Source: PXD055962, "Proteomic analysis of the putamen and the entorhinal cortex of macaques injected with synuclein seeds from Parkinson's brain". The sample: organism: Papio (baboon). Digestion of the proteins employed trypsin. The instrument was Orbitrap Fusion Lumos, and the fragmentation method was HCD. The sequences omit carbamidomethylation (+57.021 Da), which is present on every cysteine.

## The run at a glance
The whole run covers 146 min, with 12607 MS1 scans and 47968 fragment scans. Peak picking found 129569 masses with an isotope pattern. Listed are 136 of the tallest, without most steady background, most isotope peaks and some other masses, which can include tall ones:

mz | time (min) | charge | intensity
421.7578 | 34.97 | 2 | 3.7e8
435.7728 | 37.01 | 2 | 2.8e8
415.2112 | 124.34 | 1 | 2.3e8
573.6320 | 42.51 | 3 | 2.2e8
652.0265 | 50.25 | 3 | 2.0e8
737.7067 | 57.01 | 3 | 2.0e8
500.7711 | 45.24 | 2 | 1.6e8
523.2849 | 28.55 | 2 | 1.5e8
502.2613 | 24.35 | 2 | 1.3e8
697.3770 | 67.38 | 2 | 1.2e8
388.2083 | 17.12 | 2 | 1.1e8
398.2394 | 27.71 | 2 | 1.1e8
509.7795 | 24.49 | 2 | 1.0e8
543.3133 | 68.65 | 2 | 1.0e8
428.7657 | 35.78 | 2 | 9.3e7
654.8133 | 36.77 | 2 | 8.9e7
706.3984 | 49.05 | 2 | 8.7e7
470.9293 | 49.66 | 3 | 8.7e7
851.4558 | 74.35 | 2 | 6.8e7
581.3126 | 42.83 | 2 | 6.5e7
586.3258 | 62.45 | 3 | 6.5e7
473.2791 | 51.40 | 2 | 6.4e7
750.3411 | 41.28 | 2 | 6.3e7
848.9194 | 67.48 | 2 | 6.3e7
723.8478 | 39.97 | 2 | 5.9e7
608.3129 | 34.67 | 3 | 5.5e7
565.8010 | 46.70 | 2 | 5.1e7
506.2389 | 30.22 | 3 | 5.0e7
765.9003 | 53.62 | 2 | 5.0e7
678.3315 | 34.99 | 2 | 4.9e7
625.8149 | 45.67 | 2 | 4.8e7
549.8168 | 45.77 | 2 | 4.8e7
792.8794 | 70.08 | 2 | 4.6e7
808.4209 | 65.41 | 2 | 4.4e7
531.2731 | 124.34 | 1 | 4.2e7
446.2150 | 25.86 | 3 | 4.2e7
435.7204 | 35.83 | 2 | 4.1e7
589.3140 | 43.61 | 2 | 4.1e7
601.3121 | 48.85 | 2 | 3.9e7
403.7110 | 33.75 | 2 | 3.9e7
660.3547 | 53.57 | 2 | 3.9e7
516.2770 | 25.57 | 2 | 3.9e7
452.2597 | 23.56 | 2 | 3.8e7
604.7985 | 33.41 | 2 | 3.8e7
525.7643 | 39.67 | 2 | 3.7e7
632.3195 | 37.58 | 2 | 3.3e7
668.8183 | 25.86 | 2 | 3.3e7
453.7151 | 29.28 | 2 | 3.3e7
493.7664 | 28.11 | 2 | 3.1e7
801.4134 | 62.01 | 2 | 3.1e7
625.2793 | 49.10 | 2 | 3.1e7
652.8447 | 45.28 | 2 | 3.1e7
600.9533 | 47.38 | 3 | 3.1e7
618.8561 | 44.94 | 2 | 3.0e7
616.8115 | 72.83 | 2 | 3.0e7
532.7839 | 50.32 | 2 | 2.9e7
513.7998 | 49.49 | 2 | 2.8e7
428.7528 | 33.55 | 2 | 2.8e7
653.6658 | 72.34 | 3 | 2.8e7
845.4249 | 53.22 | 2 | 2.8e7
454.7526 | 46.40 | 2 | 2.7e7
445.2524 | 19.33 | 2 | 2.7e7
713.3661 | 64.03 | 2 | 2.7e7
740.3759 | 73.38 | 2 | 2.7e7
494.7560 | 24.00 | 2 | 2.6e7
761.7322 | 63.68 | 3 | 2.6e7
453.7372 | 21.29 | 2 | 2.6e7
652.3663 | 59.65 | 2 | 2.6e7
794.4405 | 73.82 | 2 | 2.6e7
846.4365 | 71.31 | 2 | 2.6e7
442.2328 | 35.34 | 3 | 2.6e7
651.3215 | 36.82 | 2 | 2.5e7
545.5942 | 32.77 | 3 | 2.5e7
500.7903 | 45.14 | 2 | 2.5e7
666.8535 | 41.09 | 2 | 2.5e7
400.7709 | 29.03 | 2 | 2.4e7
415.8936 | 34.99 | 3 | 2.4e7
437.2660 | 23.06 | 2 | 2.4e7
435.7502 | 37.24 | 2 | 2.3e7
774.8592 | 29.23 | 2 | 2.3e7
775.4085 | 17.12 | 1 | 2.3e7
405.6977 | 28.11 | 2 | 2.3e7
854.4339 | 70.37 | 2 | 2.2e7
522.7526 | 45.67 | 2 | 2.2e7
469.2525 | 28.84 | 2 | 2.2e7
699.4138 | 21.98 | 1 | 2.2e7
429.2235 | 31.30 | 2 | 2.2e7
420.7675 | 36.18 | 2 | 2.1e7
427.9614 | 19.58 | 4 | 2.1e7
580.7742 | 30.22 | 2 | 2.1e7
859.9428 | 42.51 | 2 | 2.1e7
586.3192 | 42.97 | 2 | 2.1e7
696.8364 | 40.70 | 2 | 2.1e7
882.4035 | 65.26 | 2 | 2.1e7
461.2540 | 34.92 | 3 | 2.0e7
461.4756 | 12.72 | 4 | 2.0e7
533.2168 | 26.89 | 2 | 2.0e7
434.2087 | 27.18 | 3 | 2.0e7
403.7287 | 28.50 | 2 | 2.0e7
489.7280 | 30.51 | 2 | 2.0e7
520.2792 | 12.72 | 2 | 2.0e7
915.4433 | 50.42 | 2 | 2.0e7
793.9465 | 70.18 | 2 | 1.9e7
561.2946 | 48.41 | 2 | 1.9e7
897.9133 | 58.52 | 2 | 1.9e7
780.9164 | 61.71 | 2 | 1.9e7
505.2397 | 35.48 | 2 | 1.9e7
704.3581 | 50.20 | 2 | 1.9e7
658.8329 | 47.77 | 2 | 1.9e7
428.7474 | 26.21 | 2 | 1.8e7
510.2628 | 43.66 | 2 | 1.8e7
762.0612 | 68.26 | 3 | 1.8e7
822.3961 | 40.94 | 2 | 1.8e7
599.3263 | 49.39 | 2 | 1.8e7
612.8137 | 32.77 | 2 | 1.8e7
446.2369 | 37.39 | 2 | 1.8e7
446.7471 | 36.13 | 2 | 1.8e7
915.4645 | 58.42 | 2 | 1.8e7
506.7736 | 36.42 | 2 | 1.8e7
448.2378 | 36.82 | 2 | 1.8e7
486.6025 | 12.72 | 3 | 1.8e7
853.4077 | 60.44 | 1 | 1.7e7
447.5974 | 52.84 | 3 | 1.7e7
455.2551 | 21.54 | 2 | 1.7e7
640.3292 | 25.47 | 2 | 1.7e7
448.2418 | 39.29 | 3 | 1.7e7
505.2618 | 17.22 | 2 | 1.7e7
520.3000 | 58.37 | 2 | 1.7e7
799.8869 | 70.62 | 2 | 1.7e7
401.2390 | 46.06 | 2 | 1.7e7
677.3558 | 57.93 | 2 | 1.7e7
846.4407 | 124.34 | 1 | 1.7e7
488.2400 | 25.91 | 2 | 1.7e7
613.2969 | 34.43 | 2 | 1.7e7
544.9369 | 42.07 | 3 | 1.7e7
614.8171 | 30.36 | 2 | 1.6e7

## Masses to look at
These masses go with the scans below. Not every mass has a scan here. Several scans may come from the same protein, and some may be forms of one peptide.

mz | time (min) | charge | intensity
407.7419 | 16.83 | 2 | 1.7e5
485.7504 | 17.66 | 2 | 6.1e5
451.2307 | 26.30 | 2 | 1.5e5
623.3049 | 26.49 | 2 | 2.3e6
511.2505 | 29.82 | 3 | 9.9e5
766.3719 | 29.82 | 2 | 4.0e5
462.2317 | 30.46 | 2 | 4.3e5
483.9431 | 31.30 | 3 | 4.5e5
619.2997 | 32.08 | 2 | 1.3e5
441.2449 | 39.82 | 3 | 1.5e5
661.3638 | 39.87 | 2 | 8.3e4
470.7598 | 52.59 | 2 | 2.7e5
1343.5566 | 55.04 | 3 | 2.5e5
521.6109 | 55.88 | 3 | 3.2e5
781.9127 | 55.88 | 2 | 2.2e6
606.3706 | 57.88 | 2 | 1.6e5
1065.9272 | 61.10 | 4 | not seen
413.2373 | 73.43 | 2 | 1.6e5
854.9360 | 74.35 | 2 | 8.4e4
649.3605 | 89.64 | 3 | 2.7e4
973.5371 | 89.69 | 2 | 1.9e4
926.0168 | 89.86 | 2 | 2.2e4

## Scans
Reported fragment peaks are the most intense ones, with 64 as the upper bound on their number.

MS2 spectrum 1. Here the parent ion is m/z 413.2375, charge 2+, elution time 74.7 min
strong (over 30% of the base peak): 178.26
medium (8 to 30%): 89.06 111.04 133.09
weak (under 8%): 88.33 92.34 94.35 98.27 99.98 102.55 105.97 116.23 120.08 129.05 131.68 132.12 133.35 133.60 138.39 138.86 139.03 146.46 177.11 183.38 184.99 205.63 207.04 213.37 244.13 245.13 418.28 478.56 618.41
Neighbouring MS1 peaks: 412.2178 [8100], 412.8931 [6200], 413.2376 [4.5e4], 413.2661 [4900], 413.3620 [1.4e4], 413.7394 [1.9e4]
Annotated peaks:
b3 +SGV	244.13
Candidate: SGVPRPGR (0.60)

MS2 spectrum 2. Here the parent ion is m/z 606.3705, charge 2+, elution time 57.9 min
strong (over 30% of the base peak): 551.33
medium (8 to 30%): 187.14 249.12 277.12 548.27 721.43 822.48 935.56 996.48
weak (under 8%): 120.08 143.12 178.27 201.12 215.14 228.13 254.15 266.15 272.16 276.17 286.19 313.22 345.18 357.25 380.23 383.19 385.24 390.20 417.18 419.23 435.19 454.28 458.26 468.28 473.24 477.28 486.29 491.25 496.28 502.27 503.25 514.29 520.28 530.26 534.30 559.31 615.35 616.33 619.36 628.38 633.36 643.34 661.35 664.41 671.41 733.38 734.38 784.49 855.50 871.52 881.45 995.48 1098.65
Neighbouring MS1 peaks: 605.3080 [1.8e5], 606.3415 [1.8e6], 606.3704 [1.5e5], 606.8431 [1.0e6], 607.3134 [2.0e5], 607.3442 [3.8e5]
Annotated peaks:
y7	671.41
y8 +I	784.49
y9 +S	871.52
y12 +GGL	1098.65
b3 +LGG	228.13
a2	143.12
Candidate: LGGLSISPAGIVK (0.90)

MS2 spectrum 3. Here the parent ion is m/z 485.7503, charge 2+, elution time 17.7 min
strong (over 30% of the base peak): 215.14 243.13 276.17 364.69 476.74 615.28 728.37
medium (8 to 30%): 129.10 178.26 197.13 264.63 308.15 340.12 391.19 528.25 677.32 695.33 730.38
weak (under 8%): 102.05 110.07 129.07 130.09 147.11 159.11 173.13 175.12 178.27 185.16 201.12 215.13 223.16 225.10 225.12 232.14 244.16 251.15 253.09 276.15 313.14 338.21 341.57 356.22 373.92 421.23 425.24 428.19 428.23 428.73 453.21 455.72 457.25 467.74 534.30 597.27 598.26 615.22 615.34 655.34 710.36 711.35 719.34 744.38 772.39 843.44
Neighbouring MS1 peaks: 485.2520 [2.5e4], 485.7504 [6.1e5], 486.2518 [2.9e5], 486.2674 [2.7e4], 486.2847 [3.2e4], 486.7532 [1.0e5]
Annotated peaks:
y1 +R	175.12
y2 +T	276.17
y3 +D	391.19
y4 +H	528.25
y4 2+	264.63
y5 +S	615.28
y5 2+	308.15
y6 +I	728.37
y6 2+	364.69
y7 2+ +I	421.23
b2 +EI	243.13
b3 +I	356.22
b6 +SHD	695.33
y5-H2O	597.27
y5-NH3	598.26
y6-H2O	710.36
y6-NH3	711.35
b2-H2O	225.12
b3-H2O	338.21
b4-H2O	425.24
b6-H2O	677.32
a1	102.05
a2	215.14
precursor-H2O 2+	476.74
IS-CO internal	173.13
IS internal	201.12
SH internal	225.10
HD internal	253.09
SHD internal	340.12
ISHD internal	453.21
imm(H)	110.07
Candidate: EIISHDTR (0.99)

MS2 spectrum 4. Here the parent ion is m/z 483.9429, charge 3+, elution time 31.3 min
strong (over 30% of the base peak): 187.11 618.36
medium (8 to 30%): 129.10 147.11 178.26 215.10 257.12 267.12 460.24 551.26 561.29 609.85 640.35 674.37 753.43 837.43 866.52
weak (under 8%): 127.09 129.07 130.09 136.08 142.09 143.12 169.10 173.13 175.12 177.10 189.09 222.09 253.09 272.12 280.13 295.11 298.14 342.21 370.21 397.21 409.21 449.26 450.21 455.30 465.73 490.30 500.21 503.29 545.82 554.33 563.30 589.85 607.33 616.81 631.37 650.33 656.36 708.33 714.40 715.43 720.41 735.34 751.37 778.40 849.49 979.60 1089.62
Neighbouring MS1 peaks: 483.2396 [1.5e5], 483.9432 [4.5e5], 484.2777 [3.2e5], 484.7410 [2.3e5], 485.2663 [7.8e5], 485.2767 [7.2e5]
Annotated peaks:
y1 +K	147.11
y4 +NNK	503.29
y5 +H	640.35
y6 +L	753.43
y7 +L	866.52
y8 +I	979.60
y8 2+	490.30
y9 2+ +Q	554.33
y10 2+ +A	589.85
y11 2+ +G	618.36
b2 +DV	215.10
b3 +G	272.12
y1-H2O	129.10
y1-NH3	130.09
y7-NH3	849.49
y9-NH3 2+	545.82
y11-NH3 2+	609.85
a2	187.11
GA internal	129.07
GAQ internal	257.12
GAQI internal	370.21
Candidate: DVGAQILLHNNKK (0.99)
Apparently also in the isolation window: MYLTPSEK (2+), giving b2 295.11, y4 460.24, y5 561.29, y6 674.37, y7 837.43

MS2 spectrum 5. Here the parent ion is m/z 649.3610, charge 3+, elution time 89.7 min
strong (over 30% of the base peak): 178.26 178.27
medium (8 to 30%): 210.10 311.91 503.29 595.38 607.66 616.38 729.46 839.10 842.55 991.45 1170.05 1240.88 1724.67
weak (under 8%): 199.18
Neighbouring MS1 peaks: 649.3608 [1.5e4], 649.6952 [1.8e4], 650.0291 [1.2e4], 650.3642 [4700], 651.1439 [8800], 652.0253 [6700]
Annotated peaks:
y4	503.29
y5 +I	616.38
y6 +I	729.46
y7 +L	842.55
b10	991.45
Candidate: GFTLNDAANSLLIITQVR (0.90)

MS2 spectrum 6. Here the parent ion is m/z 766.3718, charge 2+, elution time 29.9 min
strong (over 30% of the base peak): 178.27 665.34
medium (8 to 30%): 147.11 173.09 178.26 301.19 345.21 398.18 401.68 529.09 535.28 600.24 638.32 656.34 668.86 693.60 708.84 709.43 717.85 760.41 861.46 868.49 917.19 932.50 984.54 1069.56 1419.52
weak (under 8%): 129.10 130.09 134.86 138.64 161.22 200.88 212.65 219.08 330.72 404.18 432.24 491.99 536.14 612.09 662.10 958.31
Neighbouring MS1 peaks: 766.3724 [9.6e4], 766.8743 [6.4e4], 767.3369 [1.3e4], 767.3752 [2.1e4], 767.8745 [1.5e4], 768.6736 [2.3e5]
Annotated peaks:
y1 +K	147.11
y3 +PT	345.21
y4 +S	432.24
y8	760.41
y9 +T	861.46
y10 +A	932.50
y11 +H	1069.56
y11 2+	535.28
y13 2+ +PY	665.34
b5	600.24
y1-H2O	129.10
y1-NH3	130.09
y13-H2O 2+	656.34
PYH internal	398.18
Candidate: SDPYHATSGALSPTK (0.99)

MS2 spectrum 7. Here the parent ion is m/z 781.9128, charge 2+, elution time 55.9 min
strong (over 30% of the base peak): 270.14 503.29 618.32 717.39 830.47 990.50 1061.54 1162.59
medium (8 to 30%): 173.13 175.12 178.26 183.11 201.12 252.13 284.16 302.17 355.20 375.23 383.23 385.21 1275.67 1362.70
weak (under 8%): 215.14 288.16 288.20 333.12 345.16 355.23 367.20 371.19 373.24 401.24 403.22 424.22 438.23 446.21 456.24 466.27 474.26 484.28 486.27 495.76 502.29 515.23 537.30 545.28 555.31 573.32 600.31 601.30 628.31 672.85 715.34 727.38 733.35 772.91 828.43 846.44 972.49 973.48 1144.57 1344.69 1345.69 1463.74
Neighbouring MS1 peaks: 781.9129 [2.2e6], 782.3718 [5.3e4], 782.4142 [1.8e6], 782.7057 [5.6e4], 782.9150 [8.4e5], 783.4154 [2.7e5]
Annotated peaks:
y1 +R	175.12
y2 +L	288.20
y3 +S	375.23
y4 +Q	503.29
y5 +D	618.32
y6 +V	717.39
y7 +L	830.47
y8 +C	990.50
y8 2+	495.76
y9 +A	1061.54
y10 +T	1162.59
y11 +L	1275.67
y12 +S	1362.70
y13 +T	1463.74
b2 +VT	201.12
b3 +S	288.16
b4 +L	401.24
b5 +T	502.29
b6 +A	573.32
b7 +C	733.35
b8 +L	846.44
y4-NH3	486.27
y5-H2O	600.31
y5-NH3	601.30
y8-H2O	972.49
y8-NH3	973.48
y10-H2O	1144.57
y12-H2O	1344.69
y12-H2O 2+	672.85
b2-H2O	183.11
b3-H2O	270.14
b4-H2O	383.23
b5-H2O	484.28
b6-H2O	555.31
b7-H2O	715.34
b8-H2O	828.43
a2	173.13
a4	373.24
precursor-H2O 2+	772.91
LT internal	215.14
TSL-H2O internal	284.16
TSL internal	302.17
TAC internal	333.12
ACL internal	345.16
TSLT internal	403.22
LTAC internal	446.21
LVDQ internal	456.24
y12-H2O isotope	1345.69
Candidate: VTSLTACLVDQSLR (0.99)

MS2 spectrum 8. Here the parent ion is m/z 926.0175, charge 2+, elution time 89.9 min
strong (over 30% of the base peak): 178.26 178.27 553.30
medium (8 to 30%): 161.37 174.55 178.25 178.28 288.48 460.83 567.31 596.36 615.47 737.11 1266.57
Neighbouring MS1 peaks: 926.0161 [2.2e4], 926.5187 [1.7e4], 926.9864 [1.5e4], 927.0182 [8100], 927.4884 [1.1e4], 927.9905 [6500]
Annotated peaks:
y5	553.30
Candidate: LEQLVSILMASIPPPDK (0.60)

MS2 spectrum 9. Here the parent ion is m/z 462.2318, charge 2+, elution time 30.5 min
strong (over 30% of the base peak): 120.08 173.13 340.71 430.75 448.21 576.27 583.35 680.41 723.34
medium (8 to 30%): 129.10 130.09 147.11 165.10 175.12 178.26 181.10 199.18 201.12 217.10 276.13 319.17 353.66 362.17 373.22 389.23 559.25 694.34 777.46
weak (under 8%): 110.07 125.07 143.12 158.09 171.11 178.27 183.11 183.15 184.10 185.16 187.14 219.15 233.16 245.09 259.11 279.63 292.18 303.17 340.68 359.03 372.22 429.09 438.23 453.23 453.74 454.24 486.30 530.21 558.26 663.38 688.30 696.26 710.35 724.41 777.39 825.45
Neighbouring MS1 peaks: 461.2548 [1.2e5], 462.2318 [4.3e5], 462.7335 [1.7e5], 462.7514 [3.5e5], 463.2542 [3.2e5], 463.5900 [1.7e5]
Annotated peaks:
y1 +R	175.12
y3 +GS	319.17
y4 +E	448.21
y5 +Q	576.27
y6 +F	723.34
y6 2+	362.17
b2 +SL	201.12
y1-NH3	158.09
y5-H2O	558.26
y5-NH3	559.25
y5-H2O 2+	279.63
y6-NH3 2+	353.66
b2-H2O	183.11
a2	173.13
precursor-H2O 2+	453.23
FQ internal	276.13
imm(F)	120.08
Candidate: SLFQEGSR (0.99)
Apparently also in the isolation window: M[Oxidation]PPPLPTR (2+), giving b2 245.09, y3 373.22, y4 486.30, y5 583.35, y6 680.41, y7 777.46

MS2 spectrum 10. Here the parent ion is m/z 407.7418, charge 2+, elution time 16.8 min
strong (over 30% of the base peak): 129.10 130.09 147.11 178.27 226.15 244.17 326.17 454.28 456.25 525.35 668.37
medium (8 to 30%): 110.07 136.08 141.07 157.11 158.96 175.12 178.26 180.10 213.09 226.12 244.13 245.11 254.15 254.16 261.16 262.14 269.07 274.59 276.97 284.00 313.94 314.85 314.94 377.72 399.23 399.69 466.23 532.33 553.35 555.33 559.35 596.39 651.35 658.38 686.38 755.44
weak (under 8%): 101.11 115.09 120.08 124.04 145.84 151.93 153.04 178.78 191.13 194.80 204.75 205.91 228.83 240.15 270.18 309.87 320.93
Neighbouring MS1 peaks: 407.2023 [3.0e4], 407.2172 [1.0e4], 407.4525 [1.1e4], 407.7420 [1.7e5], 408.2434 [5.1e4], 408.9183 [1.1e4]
Annotated peaks:
y1 +K	147.11
y2 +D	262.14
y6	658.38
b2 +RP	254.16
b4 +LS	454.28
b5 +V	553.35
b6 +D	668.37
y1-H2O	129.10
y1-NH3	130.09
y2-H2O	244.13
y2-NH3	245.11
b6-NH3	651.35
b6-NH3 2+	326.17
a5	525.35
precursor-NH3 2+	399.23
imm(K)	101.11
Candidate: RPLSVDK (0.98)

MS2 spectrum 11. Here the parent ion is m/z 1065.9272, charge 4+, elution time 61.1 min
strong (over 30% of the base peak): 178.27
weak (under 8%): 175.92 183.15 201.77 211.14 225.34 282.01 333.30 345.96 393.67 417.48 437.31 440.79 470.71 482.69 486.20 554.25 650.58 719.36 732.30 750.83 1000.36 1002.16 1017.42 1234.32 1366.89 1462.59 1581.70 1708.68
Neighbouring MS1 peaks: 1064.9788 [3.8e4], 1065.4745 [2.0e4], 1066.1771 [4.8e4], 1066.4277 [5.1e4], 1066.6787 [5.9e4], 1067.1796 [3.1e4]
Annotated peaks: none
Candidate: unidentified

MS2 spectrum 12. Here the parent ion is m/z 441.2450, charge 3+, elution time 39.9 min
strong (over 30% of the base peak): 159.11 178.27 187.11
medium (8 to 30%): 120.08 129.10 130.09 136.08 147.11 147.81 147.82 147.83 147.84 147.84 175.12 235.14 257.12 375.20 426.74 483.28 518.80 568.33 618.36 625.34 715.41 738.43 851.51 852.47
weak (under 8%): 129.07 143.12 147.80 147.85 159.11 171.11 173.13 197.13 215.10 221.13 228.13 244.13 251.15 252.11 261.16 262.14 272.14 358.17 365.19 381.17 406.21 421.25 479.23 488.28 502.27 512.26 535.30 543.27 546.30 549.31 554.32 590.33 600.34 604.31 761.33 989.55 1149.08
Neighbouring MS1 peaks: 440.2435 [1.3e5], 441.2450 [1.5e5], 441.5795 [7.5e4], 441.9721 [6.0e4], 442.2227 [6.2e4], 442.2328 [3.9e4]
Relative to scan 4, the neutral mass is about 128.09 Da lighter. The peaks in common include that scan's b2 and y1. Shifted by that mass: scan 4's y4 to 375.20 (y3 here), y5 to 512.26 (y4 here), y6 to 625.34 (y5 here), y7 to 738.43 (y6 here), y8 to 851.51 (y7 here).
Annotated peaks:
y1 +K	147.11
y2 +N	261.16
y3 +N	375.20
y4 +H	512.26
y5 +L	625.34
y6 +L	738.43
y7 +I	851.51
y10 2+ +GAQ	554.32
b2 +DV	215.10
y1-H2O	129.10
y1-NH3	130.09
y3-NH3	358.17
a2	187.11
a3	244.13
VGA internal	228.13
GAQ internal	257.12
LHN internal	365.19
Candidate: DVGAQILLHNNK (0.99)

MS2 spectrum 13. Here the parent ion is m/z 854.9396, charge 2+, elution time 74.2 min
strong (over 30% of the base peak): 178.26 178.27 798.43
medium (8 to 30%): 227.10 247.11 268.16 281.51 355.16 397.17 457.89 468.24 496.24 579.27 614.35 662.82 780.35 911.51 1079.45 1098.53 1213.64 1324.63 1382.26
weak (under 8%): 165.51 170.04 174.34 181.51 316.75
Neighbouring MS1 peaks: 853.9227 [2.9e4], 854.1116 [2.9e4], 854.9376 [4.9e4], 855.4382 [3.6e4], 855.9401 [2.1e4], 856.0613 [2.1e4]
Annotated peaks:
y5	614.35
y7 +PS	798.43
y8 +L	911.51
y11 +TNS	1213.64
b4	397.17
b5 +V	496.24
b6-H2O	579.27
b8-H2O	780.35
a5	468.24
PEQ internal	355.16
Candidate: [Gln->pyro-Glu]-QLDGVTNSLPSPEQLK (0.90)

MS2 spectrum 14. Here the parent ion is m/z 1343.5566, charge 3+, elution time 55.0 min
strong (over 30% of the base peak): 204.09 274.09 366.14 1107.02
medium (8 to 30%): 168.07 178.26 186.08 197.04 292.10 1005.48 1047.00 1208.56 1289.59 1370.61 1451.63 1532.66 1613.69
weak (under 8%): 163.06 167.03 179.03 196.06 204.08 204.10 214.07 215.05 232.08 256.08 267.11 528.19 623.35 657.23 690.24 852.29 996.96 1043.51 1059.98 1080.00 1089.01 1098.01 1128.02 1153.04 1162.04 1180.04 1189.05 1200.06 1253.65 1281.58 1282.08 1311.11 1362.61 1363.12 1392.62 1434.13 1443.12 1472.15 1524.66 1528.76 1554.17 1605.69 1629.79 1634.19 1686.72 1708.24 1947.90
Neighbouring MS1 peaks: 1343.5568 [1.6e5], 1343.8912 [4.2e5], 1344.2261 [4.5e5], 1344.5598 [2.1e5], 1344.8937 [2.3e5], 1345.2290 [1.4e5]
Annotated peaks:
y5	623.35
y8 +QYE	1043.51
y10 +PI	1253.65
y13 +TSS	1528.76
b2 +HE	267.11
ox HexNAc-2H2O	168.07
ox HexNAc-H2O	186.08
ox HexNAc	204.09
ox NeuAc-H2O	274.09
ox NeuAc	292.10
ox HexHexNAc	366.14
ox Hex2HexNAc	528.19
ox HexHexNAcNeuAc	657.23
Y0 2+	1005.48
Y1 2+	1107.02
Y1+Fuc 2+	1180.04
Y2 2+	1208.56
Y2+Fuc 2+	1281.58
Y3 2+	1289.59
Y5 2+	1451.63
Y2+Fuc 2+ isotope	1282.08
Candidate: HEN[Glycan:HexNAc3Hex6Fuc1NeuAc1]TTSSPIQYEFSLTR (0.90)

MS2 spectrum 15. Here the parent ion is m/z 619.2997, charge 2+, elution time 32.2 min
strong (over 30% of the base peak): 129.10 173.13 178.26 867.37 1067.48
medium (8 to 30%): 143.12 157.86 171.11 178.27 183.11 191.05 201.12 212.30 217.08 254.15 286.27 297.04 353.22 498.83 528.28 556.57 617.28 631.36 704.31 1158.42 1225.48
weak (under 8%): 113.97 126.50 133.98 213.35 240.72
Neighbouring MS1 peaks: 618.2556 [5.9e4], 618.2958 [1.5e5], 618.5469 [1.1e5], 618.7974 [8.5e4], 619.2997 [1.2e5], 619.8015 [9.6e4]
Annotated peaks:
y5	617.28
y6 +S	704.31
y7 +Y	867.37
y9 +TV	1067.48
b2 +AV	171.11
y1-H2O	129.10
b3-H2O	254.15
b4-H2O	353.22
a2	143.12
Candidate: AVTVYSPEDEK (0.90)

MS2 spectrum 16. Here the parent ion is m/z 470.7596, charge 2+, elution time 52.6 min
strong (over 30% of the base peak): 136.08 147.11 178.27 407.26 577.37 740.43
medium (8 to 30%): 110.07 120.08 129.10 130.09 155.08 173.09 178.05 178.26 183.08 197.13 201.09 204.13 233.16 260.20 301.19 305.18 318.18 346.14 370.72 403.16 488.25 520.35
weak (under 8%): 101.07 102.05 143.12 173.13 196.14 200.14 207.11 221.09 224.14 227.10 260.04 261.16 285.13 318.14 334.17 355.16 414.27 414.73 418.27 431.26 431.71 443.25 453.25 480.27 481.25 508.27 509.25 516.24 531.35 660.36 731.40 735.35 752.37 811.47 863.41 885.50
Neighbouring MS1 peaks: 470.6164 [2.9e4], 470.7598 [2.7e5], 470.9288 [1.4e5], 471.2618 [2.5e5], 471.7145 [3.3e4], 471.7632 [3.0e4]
Annotated peaks:
y1 +K	147.11
y2 +L	260.20
y3 +F	407.26
y4 +I	520.35
y5 +G	577.37
y6 +Y	740.43
y6 2+	370.72
y7 +A	811.47
b2 +EA	201.09
y1-H2O	129.10
y1-NH3	130.09
b2-H2O	183.08
b3-H2O	346.14
b4-H2O	403.16
b5-H2O	516.24
a1	102.05
a2	173.09
YG internal	221.09
IF-CO internal	233.16
IF internal	261.16
GIF internal	318.18
YGI internal	334.17
GIFL internal	431.26
YGIF internal	481.25
imm(F)	120.08
imm(Y)	136.08
Candidate: EAYGIFLK (0.99)
Apparently also in the isolation window: QLFHPEQLITGK (3+), giving y2 204.13, y3 305.18, y4 418.27, y5 531.35, b6 752.37, y8 885.50

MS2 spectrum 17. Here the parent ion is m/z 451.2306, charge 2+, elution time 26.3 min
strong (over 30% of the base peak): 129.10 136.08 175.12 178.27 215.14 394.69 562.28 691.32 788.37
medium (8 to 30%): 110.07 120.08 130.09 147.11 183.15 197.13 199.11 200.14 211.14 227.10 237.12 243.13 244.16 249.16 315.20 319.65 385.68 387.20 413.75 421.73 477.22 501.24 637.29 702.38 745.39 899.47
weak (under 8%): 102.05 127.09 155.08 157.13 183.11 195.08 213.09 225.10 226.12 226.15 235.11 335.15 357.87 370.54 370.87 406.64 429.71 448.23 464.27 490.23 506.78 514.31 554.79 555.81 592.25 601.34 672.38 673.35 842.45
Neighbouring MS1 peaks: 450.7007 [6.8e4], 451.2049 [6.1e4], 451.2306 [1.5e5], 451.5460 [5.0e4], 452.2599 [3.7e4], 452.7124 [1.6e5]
Annotated peaks:
y1 +R	175.12
y2 +C	335.15
y3 +I	448.23
y4 +N	562.28
y5 +E	691.32
y6 +P	788.37
y6 2+	394.69
b2 +IP	211.14
y6-H2O 2+	385.68
a2	183.15
imm(E)	102.05
Candidate: IPENICR (0.99)

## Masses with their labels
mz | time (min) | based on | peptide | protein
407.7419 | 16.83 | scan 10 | RPLSVDK | CRTC1
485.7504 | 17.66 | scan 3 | EIISHDTR | CYB5R3
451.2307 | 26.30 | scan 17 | IPENICR | LRPPRC
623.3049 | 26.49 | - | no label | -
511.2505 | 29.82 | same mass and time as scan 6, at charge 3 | SDPYHATSGALSPTK | GJA1
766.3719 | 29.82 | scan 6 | SDPYHATSGALSPTK | GJA1
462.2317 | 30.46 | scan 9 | SLFQEGSR | SLC32A1
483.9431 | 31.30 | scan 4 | DVGAQILLHNNKK | CNDP1
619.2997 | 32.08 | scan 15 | AVTVYSPEDEK | KIAA0513 (A0A8I5R1M9)
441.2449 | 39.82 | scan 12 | DVGAQILLHNNK | CNDP1
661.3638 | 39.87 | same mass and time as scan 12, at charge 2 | DVGAQILLHNNK | CNDP1
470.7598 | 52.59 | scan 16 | EAYGIFLK | LRPPRC
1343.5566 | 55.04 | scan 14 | HEN[Glycan:HexNAc3Hex6Fuc1NeuAc1]TTSSPIQYEFSLTR | THY1
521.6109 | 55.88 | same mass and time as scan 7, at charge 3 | VTSLTACLVDQSLR | THY1
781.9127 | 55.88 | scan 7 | VTSLTACLVDQSLR | THY1
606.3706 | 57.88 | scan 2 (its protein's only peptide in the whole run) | LGGLSISPAGIVK | HDAC11 (rests on one peptide)
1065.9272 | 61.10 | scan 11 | no label | -
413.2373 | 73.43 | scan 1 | SGVPRPGR (uncertain) | GLRX3, if the peptide is right
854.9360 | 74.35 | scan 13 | [Gln->pyro-Glu]-QLDGVTNSLPSPEQLK | PLCD1
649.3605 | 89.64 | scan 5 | GFTLNDAANSLLIITQVR | LRPPRC
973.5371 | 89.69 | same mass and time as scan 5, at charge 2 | GFTLNDAANSLLIITQVR | LRPPRC
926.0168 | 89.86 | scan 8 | LEQLVSILMASIPPPDK (uncertain) | PNP, if the peptide is right

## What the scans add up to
- Scans 4 and 12: 2 peptides of Cytosolic non-specific dipeptidase (CNDP1, A0A8J8XMP2, Papio anubis). These scans cover residues 290-302 of its 475 residues.
- Scans 5, 16 and 17: 3 peptides of Leucine-rich PPR motif-containing protein, mitochondrial (LRPPRC, A0A096N260, Papio anubis). These scans cover residues 682-688, 1117-1124 and 1166-1183 of its 1461 residues.
- Scans 7 and 14: 2 peptides of Thy-1 membrane glycoprotein (THY1, A0A096N7S0, Papio anubis). These scans cover residues 22-35 and 40-56 of its 165 residues.